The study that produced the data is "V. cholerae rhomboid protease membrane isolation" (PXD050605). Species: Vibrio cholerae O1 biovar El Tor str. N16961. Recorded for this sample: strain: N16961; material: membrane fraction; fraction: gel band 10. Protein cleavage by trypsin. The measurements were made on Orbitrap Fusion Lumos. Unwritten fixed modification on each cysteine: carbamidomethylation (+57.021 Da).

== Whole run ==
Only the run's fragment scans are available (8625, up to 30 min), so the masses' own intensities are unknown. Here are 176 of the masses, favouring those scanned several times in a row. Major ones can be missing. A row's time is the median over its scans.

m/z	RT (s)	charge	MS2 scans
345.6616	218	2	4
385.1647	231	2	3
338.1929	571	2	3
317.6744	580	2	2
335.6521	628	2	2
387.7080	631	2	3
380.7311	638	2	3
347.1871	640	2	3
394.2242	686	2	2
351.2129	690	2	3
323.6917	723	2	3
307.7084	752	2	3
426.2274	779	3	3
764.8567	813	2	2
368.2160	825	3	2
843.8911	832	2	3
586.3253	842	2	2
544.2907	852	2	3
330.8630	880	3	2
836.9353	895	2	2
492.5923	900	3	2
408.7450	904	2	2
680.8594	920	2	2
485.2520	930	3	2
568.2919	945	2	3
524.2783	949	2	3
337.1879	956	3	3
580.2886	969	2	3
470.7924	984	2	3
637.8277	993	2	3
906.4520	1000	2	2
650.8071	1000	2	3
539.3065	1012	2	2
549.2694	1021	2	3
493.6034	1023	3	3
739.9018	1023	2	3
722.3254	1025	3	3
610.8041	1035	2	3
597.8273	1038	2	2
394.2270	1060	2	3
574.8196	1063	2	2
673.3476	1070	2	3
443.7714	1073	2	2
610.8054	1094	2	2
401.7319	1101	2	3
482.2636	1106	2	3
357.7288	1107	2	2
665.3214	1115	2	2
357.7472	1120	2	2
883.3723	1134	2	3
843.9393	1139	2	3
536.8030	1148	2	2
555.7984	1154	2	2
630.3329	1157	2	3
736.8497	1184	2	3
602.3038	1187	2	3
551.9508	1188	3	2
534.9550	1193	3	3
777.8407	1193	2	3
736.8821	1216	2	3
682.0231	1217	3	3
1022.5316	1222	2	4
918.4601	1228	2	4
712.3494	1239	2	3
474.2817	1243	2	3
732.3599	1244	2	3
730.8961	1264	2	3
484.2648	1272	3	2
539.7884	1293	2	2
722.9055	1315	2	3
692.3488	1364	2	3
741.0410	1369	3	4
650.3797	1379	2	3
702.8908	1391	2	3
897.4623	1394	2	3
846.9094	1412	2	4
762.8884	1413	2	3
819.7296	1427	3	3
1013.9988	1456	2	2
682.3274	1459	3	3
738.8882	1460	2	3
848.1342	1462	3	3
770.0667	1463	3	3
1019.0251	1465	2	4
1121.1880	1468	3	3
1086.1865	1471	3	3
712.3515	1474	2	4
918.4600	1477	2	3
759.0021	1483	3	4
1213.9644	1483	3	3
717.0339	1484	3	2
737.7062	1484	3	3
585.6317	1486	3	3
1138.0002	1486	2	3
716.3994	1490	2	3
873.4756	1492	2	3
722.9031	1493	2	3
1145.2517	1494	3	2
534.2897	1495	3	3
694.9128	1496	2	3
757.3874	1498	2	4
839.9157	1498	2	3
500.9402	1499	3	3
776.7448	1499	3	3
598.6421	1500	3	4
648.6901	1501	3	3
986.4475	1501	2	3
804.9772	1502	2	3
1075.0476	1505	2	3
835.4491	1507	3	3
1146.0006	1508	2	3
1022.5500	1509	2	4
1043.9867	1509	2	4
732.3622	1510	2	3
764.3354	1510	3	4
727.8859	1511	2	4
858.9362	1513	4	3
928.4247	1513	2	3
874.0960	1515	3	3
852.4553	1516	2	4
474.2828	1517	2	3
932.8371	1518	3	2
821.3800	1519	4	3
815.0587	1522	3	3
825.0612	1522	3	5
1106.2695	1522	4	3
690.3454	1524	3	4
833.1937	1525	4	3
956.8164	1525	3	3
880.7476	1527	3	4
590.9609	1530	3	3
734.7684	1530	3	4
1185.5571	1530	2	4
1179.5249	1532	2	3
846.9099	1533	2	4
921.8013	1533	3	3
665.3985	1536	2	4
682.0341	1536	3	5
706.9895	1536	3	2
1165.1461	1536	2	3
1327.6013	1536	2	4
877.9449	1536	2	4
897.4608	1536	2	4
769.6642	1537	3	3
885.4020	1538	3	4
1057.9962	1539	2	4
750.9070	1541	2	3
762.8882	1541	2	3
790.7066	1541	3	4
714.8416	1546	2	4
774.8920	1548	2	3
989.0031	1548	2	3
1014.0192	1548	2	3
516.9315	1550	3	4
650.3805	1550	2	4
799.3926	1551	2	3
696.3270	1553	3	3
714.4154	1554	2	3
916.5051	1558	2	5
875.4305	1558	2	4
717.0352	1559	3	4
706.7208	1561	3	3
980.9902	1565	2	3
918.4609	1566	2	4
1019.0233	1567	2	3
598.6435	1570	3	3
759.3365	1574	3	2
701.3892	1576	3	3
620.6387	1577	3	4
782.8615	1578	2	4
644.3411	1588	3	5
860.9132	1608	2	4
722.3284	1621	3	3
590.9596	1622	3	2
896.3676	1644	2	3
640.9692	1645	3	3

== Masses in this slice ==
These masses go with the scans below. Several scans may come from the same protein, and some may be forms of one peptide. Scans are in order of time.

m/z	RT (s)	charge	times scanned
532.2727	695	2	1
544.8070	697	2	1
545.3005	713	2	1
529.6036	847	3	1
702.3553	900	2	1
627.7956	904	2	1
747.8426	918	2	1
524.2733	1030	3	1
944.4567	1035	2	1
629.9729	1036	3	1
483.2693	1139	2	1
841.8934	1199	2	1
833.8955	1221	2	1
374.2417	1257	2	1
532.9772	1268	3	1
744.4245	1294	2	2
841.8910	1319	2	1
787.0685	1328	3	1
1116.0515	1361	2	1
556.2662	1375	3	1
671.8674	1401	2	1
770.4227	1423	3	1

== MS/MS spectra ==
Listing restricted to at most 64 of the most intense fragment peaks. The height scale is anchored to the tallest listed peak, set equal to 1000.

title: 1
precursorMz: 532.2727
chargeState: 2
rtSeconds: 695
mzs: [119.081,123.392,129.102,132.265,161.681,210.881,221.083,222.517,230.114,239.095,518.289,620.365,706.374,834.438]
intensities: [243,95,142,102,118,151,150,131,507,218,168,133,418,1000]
Annotation: [(230.114, "b(2)"), (518.289, "y(4)"), (706.374, "y(6)"), (834.438, "y(7)")]
Sequences that fit:
#1 TQQSTTEIR (confidence 0.90)

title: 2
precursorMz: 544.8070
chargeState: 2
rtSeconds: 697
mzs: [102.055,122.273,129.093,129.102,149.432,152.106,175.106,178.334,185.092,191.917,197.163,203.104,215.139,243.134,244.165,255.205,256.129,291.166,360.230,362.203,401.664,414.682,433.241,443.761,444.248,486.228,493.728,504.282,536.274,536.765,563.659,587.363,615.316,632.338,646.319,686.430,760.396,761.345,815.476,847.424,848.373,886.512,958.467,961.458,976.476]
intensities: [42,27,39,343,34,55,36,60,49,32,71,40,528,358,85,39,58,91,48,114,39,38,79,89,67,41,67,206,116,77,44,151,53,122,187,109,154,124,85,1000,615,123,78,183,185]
Annotation: [(102.055, "immonium E"), (129.102, "y(1)-H2O"), (175.106, "a(2)"), (185.092, "b(2)-H2O"), (203.104, "b(2)"), (256.129, "b(3)-H2O"), (360.230, "y(3)"), (443.761, "y(8)^2+"), (587.363, "y(5)"), (686.430, "y(6)"), (815.476, "y(7)"), (886.512, "y(8)")]
Sequences that fit:
#1 TTAEVINGRK (confidence 0.90)

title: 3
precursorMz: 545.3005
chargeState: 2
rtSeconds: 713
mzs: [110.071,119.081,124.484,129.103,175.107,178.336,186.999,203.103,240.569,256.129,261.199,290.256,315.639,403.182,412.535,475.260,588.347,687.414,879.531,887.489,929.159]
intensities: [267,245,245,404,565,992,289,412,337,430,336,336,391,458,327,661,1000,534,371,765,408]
Compared with scan 2, this peptide measures about 0.99 Da heavier. Shared peaks include that scan's b(2). Shifted by that mass: scan 2's y(5) to 588.347, y(6) to 687.414, y(8) to 887.489.
Annotation: [(129.103, "y(1)-H2O"), (175.107, "a(2)"), (203.103, "b(2)"), (256.129, "b(3)-H2O"), (403.182, "b(4)"), (475.260, "y(4)"), (588.347, "y(5)"), (687.414, "y(6)"), (887.489, "y(8)")]
Sequences that fit:
#1 TTAEVIN[+0.9840]GRK (confidence 0.70)

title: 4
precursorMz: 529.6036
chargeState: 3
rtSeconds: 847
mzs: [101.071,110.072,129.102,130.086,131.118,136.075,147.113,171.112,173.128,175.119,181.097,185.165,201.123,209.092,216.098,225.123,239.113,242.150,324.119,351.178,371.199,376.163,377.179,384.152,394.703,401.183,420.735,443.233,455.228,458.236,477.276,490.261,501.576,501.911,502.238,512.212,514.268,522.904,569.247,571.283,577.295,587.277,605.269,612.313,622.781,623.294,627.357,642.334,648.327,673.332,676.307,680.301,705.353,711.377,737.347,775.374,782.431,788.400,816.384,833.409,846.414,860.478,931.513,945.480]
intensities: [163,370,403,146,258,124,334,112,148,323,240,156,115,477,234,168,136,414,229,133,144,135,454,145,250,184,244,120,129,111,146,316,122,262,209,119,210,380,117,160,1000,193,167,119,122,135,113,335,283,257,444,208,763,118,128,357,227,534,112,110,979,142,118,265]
Annotation: [(101.071, "immonium Q"), (110.072, "immonium H"), (129.102, "y(1)-H2O"), (130.086, "y(1)-NH3"), (147.113, "y(1)"), (216.098, "internal-SGA"), (225.123, "b(2)-NH3"), (242.150, "b(2)"), (371.199, "y(3)"), (458.236, "y(4)"), (571.283, "b(6)"), (605.269, "y(5)"), (612.313, "y(6)-CH4SO"), (673.332, "y(14)^2+"), (676.307, "y(6)"), (711.377, "y(7)-CH4SO"), (775.374, "y(7)"), (846.414, "y(8)"), (945.480, "y(9)")]
Sequences that fit:
#1 LQSGANAVAVAM[+15.9949]SHSK (confidence 0.99)

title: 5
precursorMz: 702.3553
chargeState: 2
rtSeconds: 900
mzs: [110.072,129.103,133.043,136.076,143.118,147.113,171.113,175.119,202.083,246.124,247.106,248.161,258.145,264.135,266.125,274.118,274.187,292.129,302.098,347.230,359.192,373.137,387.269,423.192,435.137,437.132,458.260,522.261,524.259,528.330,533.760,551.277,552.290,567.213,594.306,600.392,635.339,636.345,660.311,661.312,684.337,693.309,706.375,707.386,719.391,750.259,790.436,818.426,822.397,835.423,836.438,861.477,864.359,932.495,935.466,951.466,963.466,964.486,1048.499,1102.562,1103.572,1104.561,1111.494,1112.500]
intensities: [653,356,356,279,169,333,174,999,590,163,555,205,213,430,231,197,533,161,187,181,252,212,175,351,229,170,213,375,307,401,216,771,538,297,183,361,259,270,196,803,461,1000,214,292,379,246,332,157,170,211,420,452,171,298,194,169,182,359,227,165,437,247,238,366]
Annotation: [(129.103, "y(1)-H2O"), (143.118, "a(2)"), (147.113, "y(1)"), (171.113, "b(2)"), (248.161, "y(2)"), (258.145, "a(3)"), (347.230, "y(3)"), (551.277, "y(12)-NH3^2+"), (719.391, "y(7)"), (790.436, "y(8)"), (861.477, "y(9)"), (932.495, "y(10)")]
Sequences that fit:
#1 VADDAAAAGTDVVTK (confidence 0.99)

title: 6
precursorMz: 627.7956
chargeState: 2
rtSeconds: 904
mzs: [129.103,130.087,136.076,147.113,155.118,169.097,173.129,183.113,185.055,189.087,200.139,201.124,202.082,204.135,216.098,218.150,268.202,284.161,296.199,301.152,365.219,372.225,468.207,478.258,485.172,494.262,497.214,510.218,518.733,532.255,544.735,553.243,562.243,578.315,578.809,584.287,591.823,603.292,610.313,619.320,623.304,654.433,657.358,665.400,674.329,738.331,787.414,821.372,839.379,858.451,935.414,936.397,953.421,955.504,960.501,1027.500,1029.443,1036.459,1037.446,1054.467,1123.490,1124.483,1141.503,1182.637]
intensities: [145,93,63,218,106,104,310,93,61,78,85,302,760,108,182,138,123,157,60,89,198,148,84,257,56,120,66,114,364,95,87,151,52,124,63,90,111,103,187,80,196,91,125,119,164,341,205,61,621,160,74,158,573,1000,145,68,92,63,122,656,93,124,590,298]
Annotation: [(129.103, "y(1)-H2O"), (130.087, "y(1)-NH3"), (147.113, "y(1)"), (173.129, "a(2)"), (183.113, "b(2)-H2O"), (189.087, "internal-ST"), (200.139, "y(2)-H2O"), (201.124, "b(2)"), (216.098, "internal-TN"), (218.150, "y(2)"), (284.161, "b(3)-H2O"), (365.219, "y(3)"), (468.207, "y(8)-H2O^2+"), (494.262, "y(4)"), (518.733, "y(9)-H2O^2+"), (623.304, "y(5)"), (738.331, "y(6)"), (821.372, "y(7)-H2O"), (839.379, "y(7)"), (935.414, "y(8)-H2O"), (936.397, "y(8)-NH3"), (953.421, "y(8)"), (1036.459, "y(9)-H2O"), (1037.446, "b(9)"), (1054.467, "y(9)"), (1123.490, "y(10)-H2O"), (1124.483, "y(10)-NH3"), (1141.503, "y(10)")]
Sequences that fit:
#1 LSTNTDEEFAK (confidence 0.99)
Probably mixed in: SNVPALAACPQK (2+, m/z 628.33): b(2) 202.082, b(3) 301.152, y(3) 372.225, y(4) 532.255, y(5) 603.292, y(6) 674.329, y(7) 787.414, y(8) 858.451, y(9) 955.504

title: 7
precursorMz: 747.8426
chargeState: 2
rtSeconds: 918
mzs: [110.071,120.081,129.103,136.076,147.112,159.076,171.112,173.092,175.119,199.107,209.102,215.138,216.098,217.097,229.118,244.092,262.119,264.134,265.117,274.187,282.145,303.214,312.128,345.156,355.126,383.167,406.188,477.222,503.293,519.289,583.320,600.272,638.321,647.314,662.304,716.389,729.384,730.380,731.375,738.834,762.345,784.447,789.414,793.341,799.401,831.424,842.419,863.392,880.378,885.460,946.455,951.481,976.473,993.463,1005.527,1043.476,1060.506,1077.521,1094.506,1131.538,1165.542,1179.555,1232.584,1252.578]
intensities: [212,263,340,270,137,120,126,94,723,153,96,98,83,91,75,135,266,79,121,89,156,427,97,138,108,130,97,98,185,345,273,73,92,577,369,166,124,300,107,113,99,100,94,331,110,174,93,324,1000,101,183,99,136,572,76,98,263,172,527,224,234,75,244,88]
Annotation: [(175.119, "y(1)"), (216.098, "internal-GSA"), (312.128, "b(5)-H2O"), (383.167, "b(6)-H2O"), (406.188, "y(3)"), (477.222, "y(4)"), (662.304, "y(6)"), (738.834, "prec-H2O^2+"), (793.341, "y(7)"), (880.378, "y(8)"), (993.463, "y(9)"), (1094.506, "y(10)"), (1165.542, "y(11)"), (1252.578, "y(12)")]
Sequences that fit:
#1 AGGGSATLSMGQAACR (confidence 0.99)

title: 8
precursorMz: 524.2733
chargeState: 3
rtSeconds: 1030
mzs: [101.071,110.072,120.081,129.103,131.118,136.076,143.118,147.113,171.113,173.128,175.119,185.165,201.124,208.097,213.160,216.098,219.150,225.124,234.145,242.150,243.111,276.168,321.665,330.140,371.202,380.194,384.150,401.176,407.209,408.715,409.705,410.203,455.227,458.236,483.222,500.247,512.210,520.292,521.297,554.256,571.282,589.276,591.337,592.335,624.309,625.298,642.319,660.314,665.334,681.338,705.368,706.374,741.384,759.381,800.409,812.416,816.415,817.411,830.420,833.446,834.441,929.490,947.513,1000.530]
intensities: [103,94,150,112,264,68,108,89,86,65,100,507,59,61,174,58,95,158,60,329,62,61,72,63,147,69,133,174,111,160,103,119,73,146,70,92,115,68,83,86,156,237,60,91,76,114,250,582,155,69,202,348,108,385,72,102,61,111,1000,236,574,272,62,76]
Compared with scan 4, this peptide measures about 15.99 Da lighter. Recurring here: scan 4's b(2), b(6), y(1), y(3) and y(4). Moved by the same mass: scan 4's y(5) to 589.276, y(6) to 660.314, y(7) to 759.381, y(8) to 830.420, y(9) to 929.490.
Annotation: [(101.071, "immonium Q"), (110.072, "immonium H"), (129.103, "y(1)-H2O"), (143.118, "internal-AV-CO"), (147.113, "y(1)"), (171.113, "internal-AV"), (216.098, "internal-QS"), (225.124, "b(2)-NH3"), (234.145, "y(2)"), (242.150, "b(2)"), (243.111, "internal-GAN"), (330.140, "internal-SGAN"), (371.202, "y(3)"), (380.194, "y(7)^2+"), (458.236, "y(4)"), (554.256, "b(6)-NH3"), (571.282, "b(6)"), (589.276, "y(5)"), (624.309, "b(7)-H2O"), (625.298, "b(7)-NH3"), (642.319, "b(7)"), (660.314, "y(6)"), (665.334, "y(14)^2+"), (741.384, "b(8)"), (759.381, "y(7)"), (812.416, "b(9)"), (830.420, "y(8)"), (929.490, "y(9)"), (1000.530, "y(10)")]
Sequences that fit:
#1 LQSGANAVAVAMSHSK (confidence 0.99)

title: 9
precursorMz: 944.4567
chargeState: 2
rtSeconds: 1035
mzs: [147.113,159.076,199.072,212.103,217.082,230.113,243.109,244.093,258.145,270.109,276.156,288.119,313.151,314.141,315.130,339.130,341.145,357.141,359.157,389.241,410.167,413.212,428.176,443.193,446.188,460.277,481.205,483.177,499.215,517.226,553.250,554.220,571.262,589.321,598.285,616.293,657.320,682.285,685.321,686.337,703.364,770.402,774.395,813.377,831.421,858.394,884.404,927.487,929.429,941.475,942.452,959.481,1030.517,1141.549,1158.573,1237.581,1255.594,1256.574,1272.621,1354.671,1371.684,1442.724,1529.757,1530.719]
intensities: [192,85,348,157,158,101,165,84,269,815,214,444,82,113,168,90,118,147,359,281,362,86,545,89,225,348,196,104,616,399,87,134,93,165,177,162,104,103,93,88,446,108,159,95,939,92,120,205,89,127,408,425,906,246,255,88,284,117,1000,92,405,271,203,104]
Annotation: [(147.113, "y(1)"), (159.076, "internal-AS"), (199.072, "b(2)-H2O"), (212.103, "internal-AAS-H2O"), (217.082, "b(2)"), (230.113, "internal-AAS"), (243.109, "internal-NQ"), (244.093, "internal-NE"), (258.145, "y(2)-H2O"), (270.109, "b(3)-H2O"), (276.156, "y(2)"), (288.119, "b(3)"), (315.130, "internal-ANE"), (341.145, "b(4)-H2O"), (359.157, "b(4)"), (389.241, "y(3)"), (413.212, "internal-AVNQ"), (428.176, "b(5)-H2O"), (446.188, "b(5)"), (460.277, "y(4)"), (499.215, "b(6)-H2O"), (517.226, "b(6)"), (589.321, "y(5)"), (598.285, "b(7)-H2O"), (616.293, "b(7)"), (703.364, "y(6)"), (774.395, "y(7)"), (831.421, "y(8)"), (858.394, "b(9)"), (929.429, "b(10)"), (941.475, "y(9)-H2O"), (942.452, "y(9)-NH3"), (959.481, "y(9)"), (1030.517, "y(10)"), (1141.549, "y(11)-NH3"), (1158.573, "y(11)"), (1255.594, "y(12)-NH3"), (1272.621, "y(12)"), (1354.671, "y(13)-NH3"), (1371.684, "y(13)"), (1442.724, "y(14)"), (1529.757, "y(15)")]
Sequences that fit:
#1 DTAASAVNQAQGANEALEK (confidence 0.99)

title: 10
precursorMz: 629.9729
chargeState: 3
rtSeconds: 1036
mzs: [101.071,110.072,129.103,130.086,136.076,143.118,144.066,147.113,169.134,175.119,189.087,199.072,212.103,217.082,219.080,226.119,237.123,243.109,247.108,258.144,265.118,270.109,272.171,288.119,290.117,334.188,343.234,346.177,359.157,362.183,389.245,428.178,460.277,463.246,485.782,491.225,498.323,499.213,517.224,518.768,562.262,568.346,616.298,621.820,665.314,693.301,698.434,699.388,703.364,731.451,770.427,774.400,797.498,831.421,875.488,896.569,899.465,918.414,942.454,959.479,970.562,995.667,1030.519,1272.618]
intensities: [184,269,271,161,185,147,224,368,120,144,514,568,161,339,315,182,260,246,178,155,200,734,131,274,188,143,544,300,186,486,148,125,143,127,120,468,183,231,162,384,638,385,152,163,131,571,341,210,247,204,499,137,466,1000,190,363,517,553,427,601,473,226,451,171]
The same neutral mass as scan 9, at another charge and at about the same time. Shared peaks include scan 9's y(1), y(4), y(6), y(7), y(8), y(9), y(10) and y(12).
Annotation: [(101.071, "immonium Q"), (129.103, "y(1)-H2O"), (130.086, "y(1)-NH3"), (147.113, "y(1)"), (189.087, "a(2)"), (199.072, "b(2)-H2O"), (217.082, "b(2)"), (243.109, "internal-GAN"), (258.144, "y(2)-H2O"), (270.109, "b(3)-H2O"), (288.119, "b(3)"), (359.157, "b(4)"), (428.178, "b(5)-H2O"), (460.277, "y(4)"), (499.213, "b(6)-H2O"), (517.224, "b(6)"), (616.298, "b(7)"), (703.364, "y(6)"), (774.400, "y(7)"), (831.421, "y(8)"), (942.454, "y(9)-NH3"), (959.479, "y(9)"), (1030.519, "y(10)"), (1272.618, "y(12)")]
Sequences that fit:
#1 DTAASAVNQAQGANEALEK (confidence 0.99)

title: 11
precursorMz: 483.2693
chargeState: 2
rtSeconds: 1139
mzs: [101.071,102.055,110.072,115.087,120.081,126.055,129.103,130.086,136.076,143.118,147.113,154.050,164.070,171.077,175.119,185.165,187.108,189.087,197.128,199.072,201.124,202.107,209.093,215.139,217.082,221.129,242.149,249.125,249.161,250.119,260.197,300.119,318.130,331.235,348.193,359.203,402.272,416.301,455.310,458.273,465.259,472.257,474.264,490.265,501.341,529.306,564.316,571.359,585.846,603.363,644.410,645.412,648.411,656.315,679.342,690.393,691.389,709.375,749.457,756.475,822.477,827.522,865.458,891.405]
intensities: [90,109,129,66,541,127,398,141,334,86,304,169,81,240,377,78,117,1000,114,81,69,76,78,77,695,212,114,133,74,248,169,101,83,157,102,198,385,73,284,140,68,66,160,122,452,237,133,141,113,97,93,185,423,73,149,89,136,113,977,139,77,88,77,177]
Annotation: [(102.055, "immonium E"), (120.081, "immonium F"), (129.103, "y(1)-H2O"), (130.086, "y(1)-NH3"), (147.113, "y(1)"), (189.087, "a(2)"), (199.072, "b(2)-H2O"), (217.082, "b(2)"), (221.129, "internal-TF-CO"), (242.149, "internal-VAA"), (249.125, "internal-TF"), (260.197, "y(2)"), (300.119, "b(3)-H2O"), (318.130, "b(3)"), (331.235, "y(3)"), (348.193, "internal-TFV"), (402.272, "y(4)"), (474.264, "prec-H2O^2+"), (501.341, "y(5)"), (648.411, "y(6)"), (749.457, "y(7)")]
Sequences that fit:
#1 SETFVAALK (confidence 0.99)

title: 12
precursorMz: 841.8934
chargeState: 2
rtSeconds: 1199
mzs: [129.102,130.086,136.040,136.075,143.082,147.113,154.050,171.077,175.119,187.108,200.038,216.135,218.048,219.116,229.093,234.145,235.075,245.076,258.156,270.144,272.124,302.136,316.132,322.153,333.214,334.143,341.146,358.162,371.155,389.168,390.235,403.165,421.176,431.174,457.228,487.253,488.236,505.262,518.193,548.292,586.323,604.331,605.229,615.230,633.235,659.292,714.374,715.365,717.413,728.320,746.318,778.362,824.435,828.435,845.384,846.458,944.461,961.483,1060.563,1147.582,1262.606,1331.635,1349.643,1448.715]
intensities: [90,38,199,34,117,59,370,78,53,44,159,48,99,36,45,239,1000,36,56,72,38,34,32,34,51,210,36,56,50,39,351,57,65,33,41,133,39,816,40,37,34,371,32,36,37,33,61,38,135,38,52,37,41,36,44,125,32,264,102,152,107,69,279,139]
Annotation: [(129.102, "y(1)-H2O"), (130.086, "y(1)-NH3"), (147.113, "y(1)"), (171.077, "b(2)-CH4SO"), (187.108, "internal-VS"), (216.135, "y(2)-H2O"), (234.145, "y(2)"), (235.075, "b(2)"), (245.076, "internal-DE"), (270.144, "b(3)-CH4SO"), (272.124, "internal-VDG"), (302.136, "internal-VSD"), (316.132, "b(3)-H2O"), (333.214, "y(3)"), (334.143, "b(3)"), (358.162, "internal-DEI"), (389.168, "internal-VSDS"), (390.235, "y(4)"), (403.165, "b(4)-H2O"), (421.176, "b(4)"), (431.174, "internal-SVDE"), (457.228, "internal-VDEI"), (487.253, "y(5)-H2O"), (488.236, "y(5)-NH3"), (505.262, "y(5)"), (518.193, "b(5)-H2O"), (586.323, "y(6)-H2O"), (604.331, "y(6)"), (605.229, "b(6)-H2O"), (717.413, "y(7)"), (846.458, "y(8)"), (944.461, "y(9)-NH3"), (961.483, "y(9)"), (1060.563, "y(10)"), (1147.582, "y(11)"), (1262.606, "y(12)"), (1331.635, "y(13)-H2O"), (1349.643, "y(13)"), (1448.715, "y(14)")]
Sequences that fit:
#1 SM[+15.9949]VSDSVDEIVDGVSK (confidence 0.99)

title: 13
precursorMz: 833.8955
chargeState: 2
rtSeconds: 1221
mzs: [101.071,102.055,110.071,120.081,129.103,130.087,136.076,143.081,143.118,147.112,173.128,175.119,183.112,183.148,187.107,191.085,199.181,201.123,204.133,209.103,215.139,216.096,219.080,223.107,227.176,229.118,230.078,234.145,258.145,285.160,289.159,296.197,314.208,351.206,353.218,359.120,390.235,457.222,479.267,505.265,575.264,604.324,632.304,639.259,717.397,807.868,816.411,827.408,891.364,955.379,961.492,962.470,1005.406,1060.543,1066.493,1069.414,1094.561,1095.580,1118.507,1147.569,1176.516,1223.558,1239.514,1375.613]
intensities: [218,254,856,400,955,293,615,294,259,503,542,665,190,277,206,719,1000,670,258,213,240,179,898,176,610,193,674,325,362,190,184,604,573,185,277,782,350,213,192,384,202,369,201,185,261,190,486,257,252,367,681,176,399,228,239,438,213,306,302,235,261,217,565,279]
Compared with scan 12, this peptide measures about 16.00 Da lighter. Shared peaks include that scan's y(1), y(2), y(4), y(5), y(6), y(9), y(10) and y(11). Shifted by that mass: scan 12's b(2) to 219.080.
Annotation: [(102.055, "immonium E"), (129.103, "y(1)-H2O"), (130.087, "y(1)-NH3"), (147.112, "y(1)"), (191.085, "a(2)"), (219.080, "b(2)"), (234.145, "y(2)"), (390.235, "y(4)"), (505.265, "y(5)"), (604.324, "y(6)"), (961.492, "y(9)"), (1060.543, "y(10)"), (1147.569, "y(11)")]
Sequences that fit:
#1 SMVSDSVDEIVDGVSK (confidence 0.99)

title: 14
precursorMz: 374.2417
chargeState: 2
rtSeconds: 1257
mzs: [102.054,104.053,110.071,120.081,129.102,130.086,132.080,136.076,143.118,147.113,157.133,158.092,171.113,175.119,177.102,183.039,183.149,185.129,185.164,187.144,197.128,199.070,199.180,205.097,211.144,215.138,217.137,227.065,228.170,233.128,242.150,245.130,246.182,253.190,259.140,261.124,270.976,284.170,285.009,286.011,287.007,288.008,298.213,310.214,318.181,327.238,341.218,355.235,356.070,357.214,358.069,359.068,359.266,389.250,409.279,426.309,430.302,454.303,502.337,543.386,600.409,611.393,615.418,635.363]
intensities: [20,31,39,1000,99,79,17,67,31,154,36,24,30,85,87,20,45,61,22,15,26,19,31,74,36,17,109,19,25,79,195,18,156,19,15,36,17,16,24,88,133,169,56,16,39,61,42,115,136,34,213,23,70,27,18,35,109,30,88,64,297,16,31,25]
Annotation: [(120.081, "immonium F"), (129.102, "y(1)-H2O"), (130.086, "y(1)-NH3"), (143.118, "internal-GL-CO"), (147.113, "y(1)"), (157.133, "internal-LA-CO"), (171.113, "internal-GL"), (177.102, "a(2)"), (185.129, "internal-LA"), (205.097, "b(2)"), (228.170, "y(2)-H2O"), (242.150, "internal-GLA"), (246.182, "y(2)"), (298.213, "internal-LAL"), (318.181, "b(3)"), (355.235, "internal-GLAL"), (359.266, "y(3)"), (430.302, "y(4)"), (543.386, "y(5)"), (600.409, "y(6)")]
Sequences that fit:
#1 FGLALVK (confidence 0.99)

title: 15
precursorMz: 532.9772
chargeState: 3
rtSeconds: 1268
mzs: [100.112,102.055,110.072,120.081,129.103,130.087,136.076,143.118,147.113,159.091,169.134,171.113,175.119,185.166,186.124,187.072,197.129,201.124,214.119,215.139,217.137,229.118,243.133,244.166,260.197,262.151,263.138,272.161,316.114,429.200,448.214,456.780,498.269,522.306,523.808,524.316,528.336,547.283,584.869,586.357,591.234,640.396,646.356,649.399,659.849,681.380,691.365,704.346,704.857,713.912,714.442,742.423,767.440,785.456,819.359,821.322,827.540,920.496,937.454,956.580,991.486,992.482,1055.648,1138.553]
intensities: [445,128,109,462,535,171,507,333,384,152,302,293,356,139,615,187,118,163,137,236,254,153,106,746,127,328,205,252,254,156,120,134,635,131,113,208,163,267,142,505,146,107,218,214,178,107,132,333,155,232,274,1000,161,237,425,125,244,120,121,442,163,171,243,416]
Annotation: [(102.055, "immonium E"), (129.103, "y(1)-H2O"), (130.087, "y(1)-NH3"), (143.118, "a(2)"), (147.113, "y(1)"), (171.113, "b(2)"), (201.124, "y(2)-NH3"), (272.161, "a(3)"), (316.114, "internal-GEE"), (429.200, "b(4)"), (584.869, "y(11)^2+"), (586.357, "y(6)"), (713.912, "y(13)^2+"), (742.423, "y(14)^2+"), (827.540, "y(8)"), (956.580, "y(9)"), (1055.648, "y(10)")]
Sequences that fit:
#1 LGEELVELKPSALAK (confidence 0.99)

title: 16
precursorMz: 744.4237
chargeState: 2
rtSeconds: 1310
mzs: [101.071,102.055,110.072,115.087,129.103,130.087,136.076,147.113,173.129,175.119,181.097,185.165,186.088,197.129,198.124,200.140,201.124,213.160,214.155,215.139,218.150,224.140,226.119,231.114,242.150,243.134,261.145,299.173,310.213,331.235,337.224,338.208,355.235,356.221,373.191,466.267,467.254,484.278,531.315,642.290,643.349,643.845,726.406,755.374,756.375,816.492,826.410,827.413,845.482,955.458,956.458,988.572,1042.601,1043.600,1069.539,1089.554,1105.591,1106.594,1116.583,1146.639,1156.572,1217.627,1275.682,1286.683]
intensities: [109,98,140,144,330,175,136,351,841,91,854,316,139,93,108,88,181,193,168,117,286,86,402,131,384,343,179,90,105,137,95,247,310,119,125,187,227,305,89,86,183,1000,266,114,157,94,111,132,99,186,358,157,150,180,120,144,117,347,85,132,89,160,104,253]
Annotation: [(102.055, "immonium E"), (129.103, "y(1)-H2O"), (130.087, "y(1)-NH3"), (147.113, "y(1)"), (185.165, "a(2)"), (213.160, "b(2)"), (816.492, "y(7)"), (988.572, "y(9)"), (1146.639, "y(11)"), (1275.682, "y(12)")]
Sequences that fit:
#1 VLESATANIETVLK (confidence 0.90)

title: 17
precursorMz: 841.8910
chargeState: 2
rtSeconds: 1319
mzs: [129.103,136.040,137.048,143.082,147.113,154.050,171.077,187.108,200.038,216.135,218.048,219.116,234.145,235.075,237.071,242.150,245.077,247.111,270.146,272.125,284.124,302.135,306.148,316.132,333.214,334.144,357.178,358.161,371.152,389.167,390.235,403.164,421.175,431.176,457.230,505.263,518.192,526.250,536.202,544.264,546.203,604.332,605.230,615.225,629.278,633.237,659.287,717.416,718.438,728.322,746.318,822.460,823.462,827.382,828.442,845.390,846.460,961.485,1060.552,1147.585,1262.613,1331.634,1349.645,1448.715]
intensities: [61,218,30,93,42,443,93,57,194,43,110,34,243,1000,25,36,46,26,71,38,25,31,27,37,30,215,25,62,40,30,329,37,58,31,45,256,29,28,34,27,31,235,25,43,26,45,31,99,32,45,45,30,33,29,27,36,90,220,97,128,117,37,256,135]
Same precursor as scan 12, but 2 min later. Recurring here: scan 12's y(7), y(8), y(9), y(10), y(11), y(12), y(13) and y(14).
Annotation: [(129.103, "y(1)-H2O"), (147.113, "y(1)"), (171.077, "b(2)-CH4SO"), (187.108, "internal-VS"), (216.135, "y(2)-H2O"), (219.116, "internal-M[+15.9949]V-CO"), (234.145, "y(2)"), (235.075, "b(2)"), (245.077, "internal-DE"), (247.111, "internal-M[+15.9949]V"), (270.146, "b(3)-CH4SO"), (272.125, "internal-VDG"), (284.124, "internal-VSD-H2O"), (302.135, "internal-VSD"), (306.148, "a(3)"), (316.132, "b(3)-H2O"), (333.214, "y(3)"), (334.144, "b(3)"), (357.178, "b(4)-CH4SO"), (358.161, "internal-DEI"), (389.167, "internal-VSDS"), (390.235, "y(4)"), (403.164, "b(4)-H2O"), (421.175, "b(4)"), (431.176, "internal-SVDE"), (457.230, "internal-VDEI"), (505.263, "y(5)"), (518.192, "b(5)-H2O"), (536.202, "b(5)"), (604.332, "y(6)"), (605.230, "b(6)-H2O"), (717.416, "y(7)"), (828.442, "y(8)-H2O"), (846.460, "y(8)"), (961.485, "y(9)"), (1060.552, "y(10)"), (1147.585, "y(11)"), (1262.613, "y(12)"), (1331.634, "y(13)-H2O"), (1349.645, "y(13)"), (1448.715, "y(14)")]
Sequences that fit:
#1 SM[+15.9949]VSDSVDEIVDGVSK (confidence 0.99)

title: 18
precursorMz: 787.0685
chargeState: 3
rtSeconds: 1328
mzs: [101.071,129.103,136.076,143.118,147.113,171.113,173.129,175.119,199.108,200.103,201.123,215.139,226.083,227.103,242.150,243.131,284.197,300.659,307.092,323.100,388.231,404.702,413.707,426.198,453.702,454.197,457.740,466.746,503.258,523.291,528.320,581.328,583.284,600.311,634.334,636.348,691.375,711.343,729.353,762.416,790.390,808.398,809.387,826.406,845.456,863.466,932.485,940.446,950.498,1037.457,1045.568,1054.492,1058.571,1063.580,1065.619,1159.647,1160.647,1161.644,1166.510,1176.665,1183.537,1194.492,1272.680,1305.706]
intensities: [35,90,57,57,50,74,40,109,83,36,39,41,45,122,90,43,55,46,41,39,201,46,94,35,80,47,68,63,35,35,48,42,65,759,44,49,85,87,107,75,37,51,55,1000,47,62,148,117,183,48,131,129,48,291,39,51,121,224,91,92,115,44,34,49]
Annotation: [(101.071, "immonium Q"), (136.076, "immonium Y"), (173.129, "internal-SI-CO"), (175.119, "y(1)"), (199.108, "b(2)-NH3"), (200.103, "internal-AQ"), (201.123, "internal-SI"), (227.103, "internal-PE"), (243.131, "y(4)-H2O^2+"), (300.659, "y(5)^2+"), (388.231, "y(3)"), (404.702, "y(7)-H2O^2+"), (413.707, "y(7)^2+"), (426.198, "internal-PDNV"), (466.746, "b(9)-H2O^2+"), (503.258, "y(4)"), (523.291, "b(10)-H2O^2+"), (528.320, "b(5)"), (583.284, "y(5)-NH3"), (600.311, "y(5)"), (691.375, "b(6)"), (711.343, "y(6)-H2O"), (729.353, "y(6)"), (762.416, "b(7)"), (790.390, "y(14)-H2O^2+"), (808.398, "y(7)-H2O"), (809.387, "y(7)-NH3"), (826.406, "y(7)"), (845.456, "b(8)-H2O"), (863.466, "b(8)"), (932.485, "b(9)-H2O"), (940.446, "y(8)"), (950.498, "b(9)"), (1037.457, "y(9)-NH3"), (1045.568, "b(10)-H2O"), (1054.492, "y(9)"), (1063.580, "b(10)"), (1159.647, "b(11)-NH3"), (1166.510, "y(10)-NH3"), (1176.665, "b(11)"), (1183.537, "y(10)"), (1305.706, "b(12)")]
Sequences that fit:
#1 KSIAQYATSLIENNPEPDNVR (confidence 0.99)

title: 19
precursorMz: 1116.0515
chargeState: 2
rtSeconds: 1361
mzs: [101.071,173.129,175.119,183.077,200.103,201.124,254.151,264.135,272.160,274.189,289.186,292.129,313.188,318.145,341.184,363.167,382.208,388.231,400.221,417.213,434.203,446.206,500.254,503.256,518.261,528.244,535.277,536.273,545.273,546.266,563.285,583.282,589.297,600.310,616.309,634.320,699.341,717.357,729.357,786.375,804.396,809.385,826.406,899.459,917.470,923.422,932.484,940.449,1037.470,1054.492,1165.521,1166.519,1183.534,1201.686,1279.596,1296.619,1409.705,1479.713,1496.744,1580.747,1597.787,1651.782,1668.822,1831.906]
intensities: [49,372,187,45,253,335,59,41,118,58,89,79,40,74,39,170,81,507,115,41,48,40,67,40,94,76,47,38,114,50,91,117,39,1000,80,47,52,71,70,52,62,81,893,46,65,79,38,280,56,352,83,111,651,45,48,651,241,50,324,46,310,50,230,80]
Against scan 18, the neutral mass is about 128.10 Da lighter. Shared peaks include scan 18's y(3), y(4), y(5), y(6), y(7), y(8), y(9) and y(10). Shifted by that mass: scan 18's b(5) to 400.221 (b(4) here), b(6) to 563.285 (b(5) here), b(7) to 634.320 (b(6) here).
Annotation: [(101.071, "immonium Q"), (173.129, "a(2)"), (175.119, "y(1)"), (200.103, "internal-AQ"), (201.124, "b(2)"), (254.151, "b(3)-H2O"), (264.135, "internal-QY-CO"), (272.160, "b(3)"), (274.189, "y(2)"), (292.129, "internal-QY"), (313.188, "internal-IAQ"), (363.167, "internal-AQY"), (382.208, "b(4)-H2O"), (388.231, "y(3)"), (400.221, "b(4)"), (434.203, "internal-AQYA"), (503.256, "y(4)"), (545.273, "b(5)-H2O"), (563.285, "b(5)"), (583.282, "y(5)-NH3"), (600.310, "y(5)"), (616.309, "b(6)-H2O"), (634.320, "b(6)"), (717.357, "b(7)-H2O"), (729.357, "y(6)"), (804.396, "b(8)-H2O"), (809.385, "y(7)-NH3"), (826.406, "y(7)"), (917.470, "b(9)-H2O"), (923.422, "y(8)-NH3"), (940.449, "y(8)"), (1037.470, "y(9)-NH3"), (1054.492, "y(9)"), (1165.521, "y(10)-H2O"), (1166.519, "y(10)-NH3"), (1183.534, "y(10)"), (1279.596, "y(11)-NH3"), (1296.619, "y(11)"), (1409.705, "y(12)"), (1479.713, "y(13)-NH3"), (1496.744, "y(13)"), (1580.747, "y(14)-NH3"), (1597.787, "y(14)"), (1651.782, "y(15)-NH3"), (1668.822, "y(15)")]
Sequences that fit:
#1 SIAQYATSLIENNPEPDNVR (confidence 0.99)

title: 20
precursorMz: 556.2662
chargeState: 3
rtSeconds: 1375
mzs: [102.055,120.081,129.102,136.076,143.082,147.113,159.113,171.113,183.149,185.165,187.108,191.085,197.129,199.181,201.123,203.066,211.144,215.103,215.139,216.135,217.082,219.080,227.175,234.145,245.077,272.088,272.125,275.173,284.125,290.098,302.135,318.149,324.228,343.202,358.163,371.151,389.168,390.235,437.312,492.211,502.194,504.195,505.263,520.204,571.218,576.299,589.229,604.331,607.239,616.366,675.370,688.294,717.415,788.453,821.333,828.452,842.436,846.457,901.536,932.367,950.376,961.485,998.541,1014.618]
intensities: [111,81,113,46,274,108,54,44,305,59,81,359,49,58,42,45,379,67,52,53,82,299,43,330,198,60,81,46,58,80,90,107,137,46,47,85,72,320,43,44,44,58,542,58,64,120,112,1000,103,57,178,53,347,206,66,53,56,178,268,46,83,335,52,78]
The same neutral mass as scan 13, in a different charge state, but 3 min later. Recurring here: that scan's b(2), y(1), y(2), y(4), y(5), y(6) and y(9).
Annotation: [(102.055, "immonium E"), (129.102, "y(1)-H2O"), (147.113, "y(1)"), (187.108, "y(4)-NH3^2+"), (191.085, "a(2)"), (203.066, "internal-SD"), (215.103, "internal-VD"), (216.135, "y(2)-H2O"), (217.082, "internal-DE-CO"), (219.080, "b(2)"), (234.145, "y(2)"), (245.077, "internal-DE"), (272.088, "internal-SDS-H2O"), (272.125, "internal-VDG"), (284.125, "internal-VSD-H2O"), (290.098, "internal-SDS"), (302.135, "internal-VSD"), (318.149, "b(3)"), (358.163, "internal-DEI"), (389.168, "internal-VSDS"), (390.235, "y(4)"), (492.211, "a(5)"), (502.194, "b(5)-H2O"), (505.263, "y(5)"), (520.204, "b(5)"), (589.229, "b(6)-H2O"), (604.331, "y(6)"), (607.239, "b(6)"), (688.294, "b(7)-H2O"), (717.415, "y(7)"), (821.333, "b(8)"), (828.452, "y(8)-H2O"), (846.457, "y(8)"), (932.367, "b(9)-H2O"), (950.376, "b(9)"), (961.485, "y(9)")]
Sequences that fit:
#1 SMVSDSVDEIVDGVSK (confidence 0.99)

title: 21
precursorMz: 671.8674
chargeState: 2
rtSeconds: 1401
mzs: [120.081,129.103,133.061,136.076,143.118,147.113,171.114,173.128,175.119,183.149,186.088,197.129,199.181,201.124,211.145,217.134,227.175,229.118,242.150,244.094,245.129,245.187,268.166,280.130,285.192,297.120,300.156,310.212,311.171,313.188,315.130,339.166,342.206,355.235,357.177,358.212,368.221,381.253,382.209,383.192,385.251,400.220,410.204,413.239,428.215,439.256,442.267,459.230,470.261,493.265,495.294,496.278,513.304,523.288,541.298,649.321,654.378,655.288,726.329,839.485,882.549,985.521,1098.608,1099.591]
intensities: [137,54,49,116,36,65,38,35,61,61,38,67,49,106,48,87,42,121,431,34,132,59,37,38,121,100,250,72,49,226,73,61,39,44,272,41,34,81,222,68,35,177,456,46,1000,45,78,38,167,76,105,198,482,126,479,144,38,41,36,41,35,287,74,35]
Annotation: [(120.081, "immonium F"), (129.103, "y(1)-H2O"), (147.113, "y(1)"), (217.134, "a(2)"), (245.129, "b(2)"), (300.156, "internal-DLA"), (358.212, "b(3)"), (442.267, "y(4)-H2O"), (493.265, "y(9)^2+"), (513.304, "y(5)-H2O"), (541.298, "y(10)-NH3^2+"), (985.521, "y(9)"), (1098.608, "y(10)")]
Sequences that fit:
#1 FPLPEDLAEAIK (confidence 0.90)

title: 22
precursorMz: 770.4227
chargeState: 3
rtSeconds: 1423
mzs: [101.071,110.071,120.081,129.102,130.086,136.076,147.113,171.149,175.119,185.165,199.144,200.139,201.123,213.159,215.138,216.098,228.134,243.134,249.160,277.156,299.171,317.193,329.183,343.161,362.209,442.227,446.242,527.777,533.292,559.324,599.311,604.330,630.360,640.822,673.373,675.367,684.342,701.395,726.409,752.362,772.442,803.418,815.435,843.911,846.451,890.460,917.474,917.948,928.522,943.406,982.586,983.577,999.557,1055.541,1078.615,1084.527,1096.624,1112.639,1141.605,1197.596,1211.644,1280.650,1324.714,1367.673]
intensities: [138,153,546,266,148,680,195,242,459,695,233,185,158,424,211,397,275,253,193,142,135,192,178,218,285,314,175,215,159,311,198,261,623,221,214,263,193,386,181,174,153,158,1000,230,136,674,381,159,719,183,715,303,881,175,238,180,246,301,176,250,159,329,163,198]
Annotation: [(101.071, "immonium Q"), (175.119, "y(1)"), (185.165, "a(2)"), (213.159, "b(2)"), (299.171, "internal-ALN"), (317.193, "y(3)"), (329.183, "internal-TNL"), (343.161, "internal-IND"), (442.227, "b(4)"), (446.242, "y(4)"), (559.324, "y(5)"), (630.360, "y(6)"), (701.395, "y(7)"), (815.435, "y(8)"), (928.522, "y(9)"), (999.557, "y(10)"), (1084.527, "b(10)"), (1112.639, "y(11)")]
Sequences that fit:
#1 VINDIADQTNLLALNAAIEAAR (confidence 0.99)
Probably mixed in: VVYLFGYVSPEHAEMAIGVAR (3+, m/z 770.06): b(2) 199.144, b(3) 362.209, y(8) 846.451, y(12) 1280.650, y(13) 1367.673

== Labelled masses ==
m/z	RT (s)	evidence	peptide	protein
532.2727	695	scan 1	TQQSTTEIR	Methyl-accepting chemotaxis protein (Q9KL26)
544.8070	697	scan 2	TTAEVINGRK	Methyl-accepting chemotaxis protein (Q9KL26)
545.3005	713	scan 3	TTAEVIN[+0.9840]GRK (uncertain)	Methyl-accepting chemotaxis protein (Q9KL26), if the peptide is right
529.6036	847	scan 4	LQSGANAVAVAM[+15.9949]SHSK	Methyl-accepting chemotaxis protein (Q9KL26)
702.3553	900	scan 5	VADDAAAAGTDVVTK	Methyl-accepting chemotaxis protein (Q9KL26)
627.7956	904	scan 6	LSTNTDEEFAK	Methyl-accepting chemotaxis protein (Q9KL26)
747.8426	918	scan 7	AGGGSATLSMGQAACR	mdh
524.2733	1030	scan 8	LQSGANAVAVAMSHSK	Methyl-accepting chemotaxis protein (Q9KL26)
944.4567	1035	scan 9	DTAASAVNQAQGANEALEK	Methyl-accepting chemotaxis protein (Q9KL26)
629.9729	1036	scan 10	DTAASAVNQAQGANEALEK	Methyl-accepting chemotaxis protein (Q9KL26)
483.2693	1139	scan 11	SETFVAALK	mdh
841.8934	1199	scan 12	SM[+15.9949]VSDSVDEIVDGVSK	Methyl-accepting chemotaxis protein (Q9KL26)
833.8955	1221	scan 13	SMVSDSVDEIVDGVSK	Methyl-accepting chemotaxis protein (Q9KL26)
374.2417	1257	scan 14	FGLALVK	mdh
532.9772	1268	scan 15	LGEELVELKPSALAK	darP
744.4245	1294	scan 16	VLESATANIETVLK	Methyl-accepting chemotaxis protein (Q9KL26)
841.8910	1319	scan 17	SM[+15.9949]VSDSVDEIVDGVSK	Methyl-accepting chemotaxis protein (Q9KL26)
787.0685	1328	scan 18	KSIAQYATSLIENNPEPDNVR	Methyl-accepting chemotaxis protein (Q9KL26)
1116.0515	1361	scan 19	SIAQYATSLIENNPEPDNVR	Methyl-accepting chemotaxis protein (Q9KL26)
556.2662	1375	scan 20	SMVSDSVDEIVDGVSK	Methyl-accepting chemotaxis protein (Q9KL26)
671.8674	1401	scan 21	FPLPEDLAEAIK	darP
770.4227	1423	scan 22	VINDIADQTNLLALNAAIEAAR	Methyl-accepting chemotaxis protein (Q9KL26)

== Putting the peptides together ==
- Scans 1, 2, 4, 5, 6, 8, 9, 10, 12, 13, 16, 17, 18, 19, 20 and 22: 11 peptides of Methyl-accepting chemotaxis protein (VC_A0923, Q9KL26). These scans cover residues 64-109, 348-358, 439-453, 474-509, 531-539 and 545-579 of its 652 residues. Scan 3 may belong here too.
- Scans 7, 11 and 14: 3 peptides of Malate dehydrogenase (mdh, Q9KUT3). These scans cover residues 154-162 and 218-240 of its 311 residues.
- Scans 15 and 21: 2 peptides of Dual-action ribosomal maturation protein DarP (darP, Q9KP43). These scans cover residues 38-64 of its 193 residues.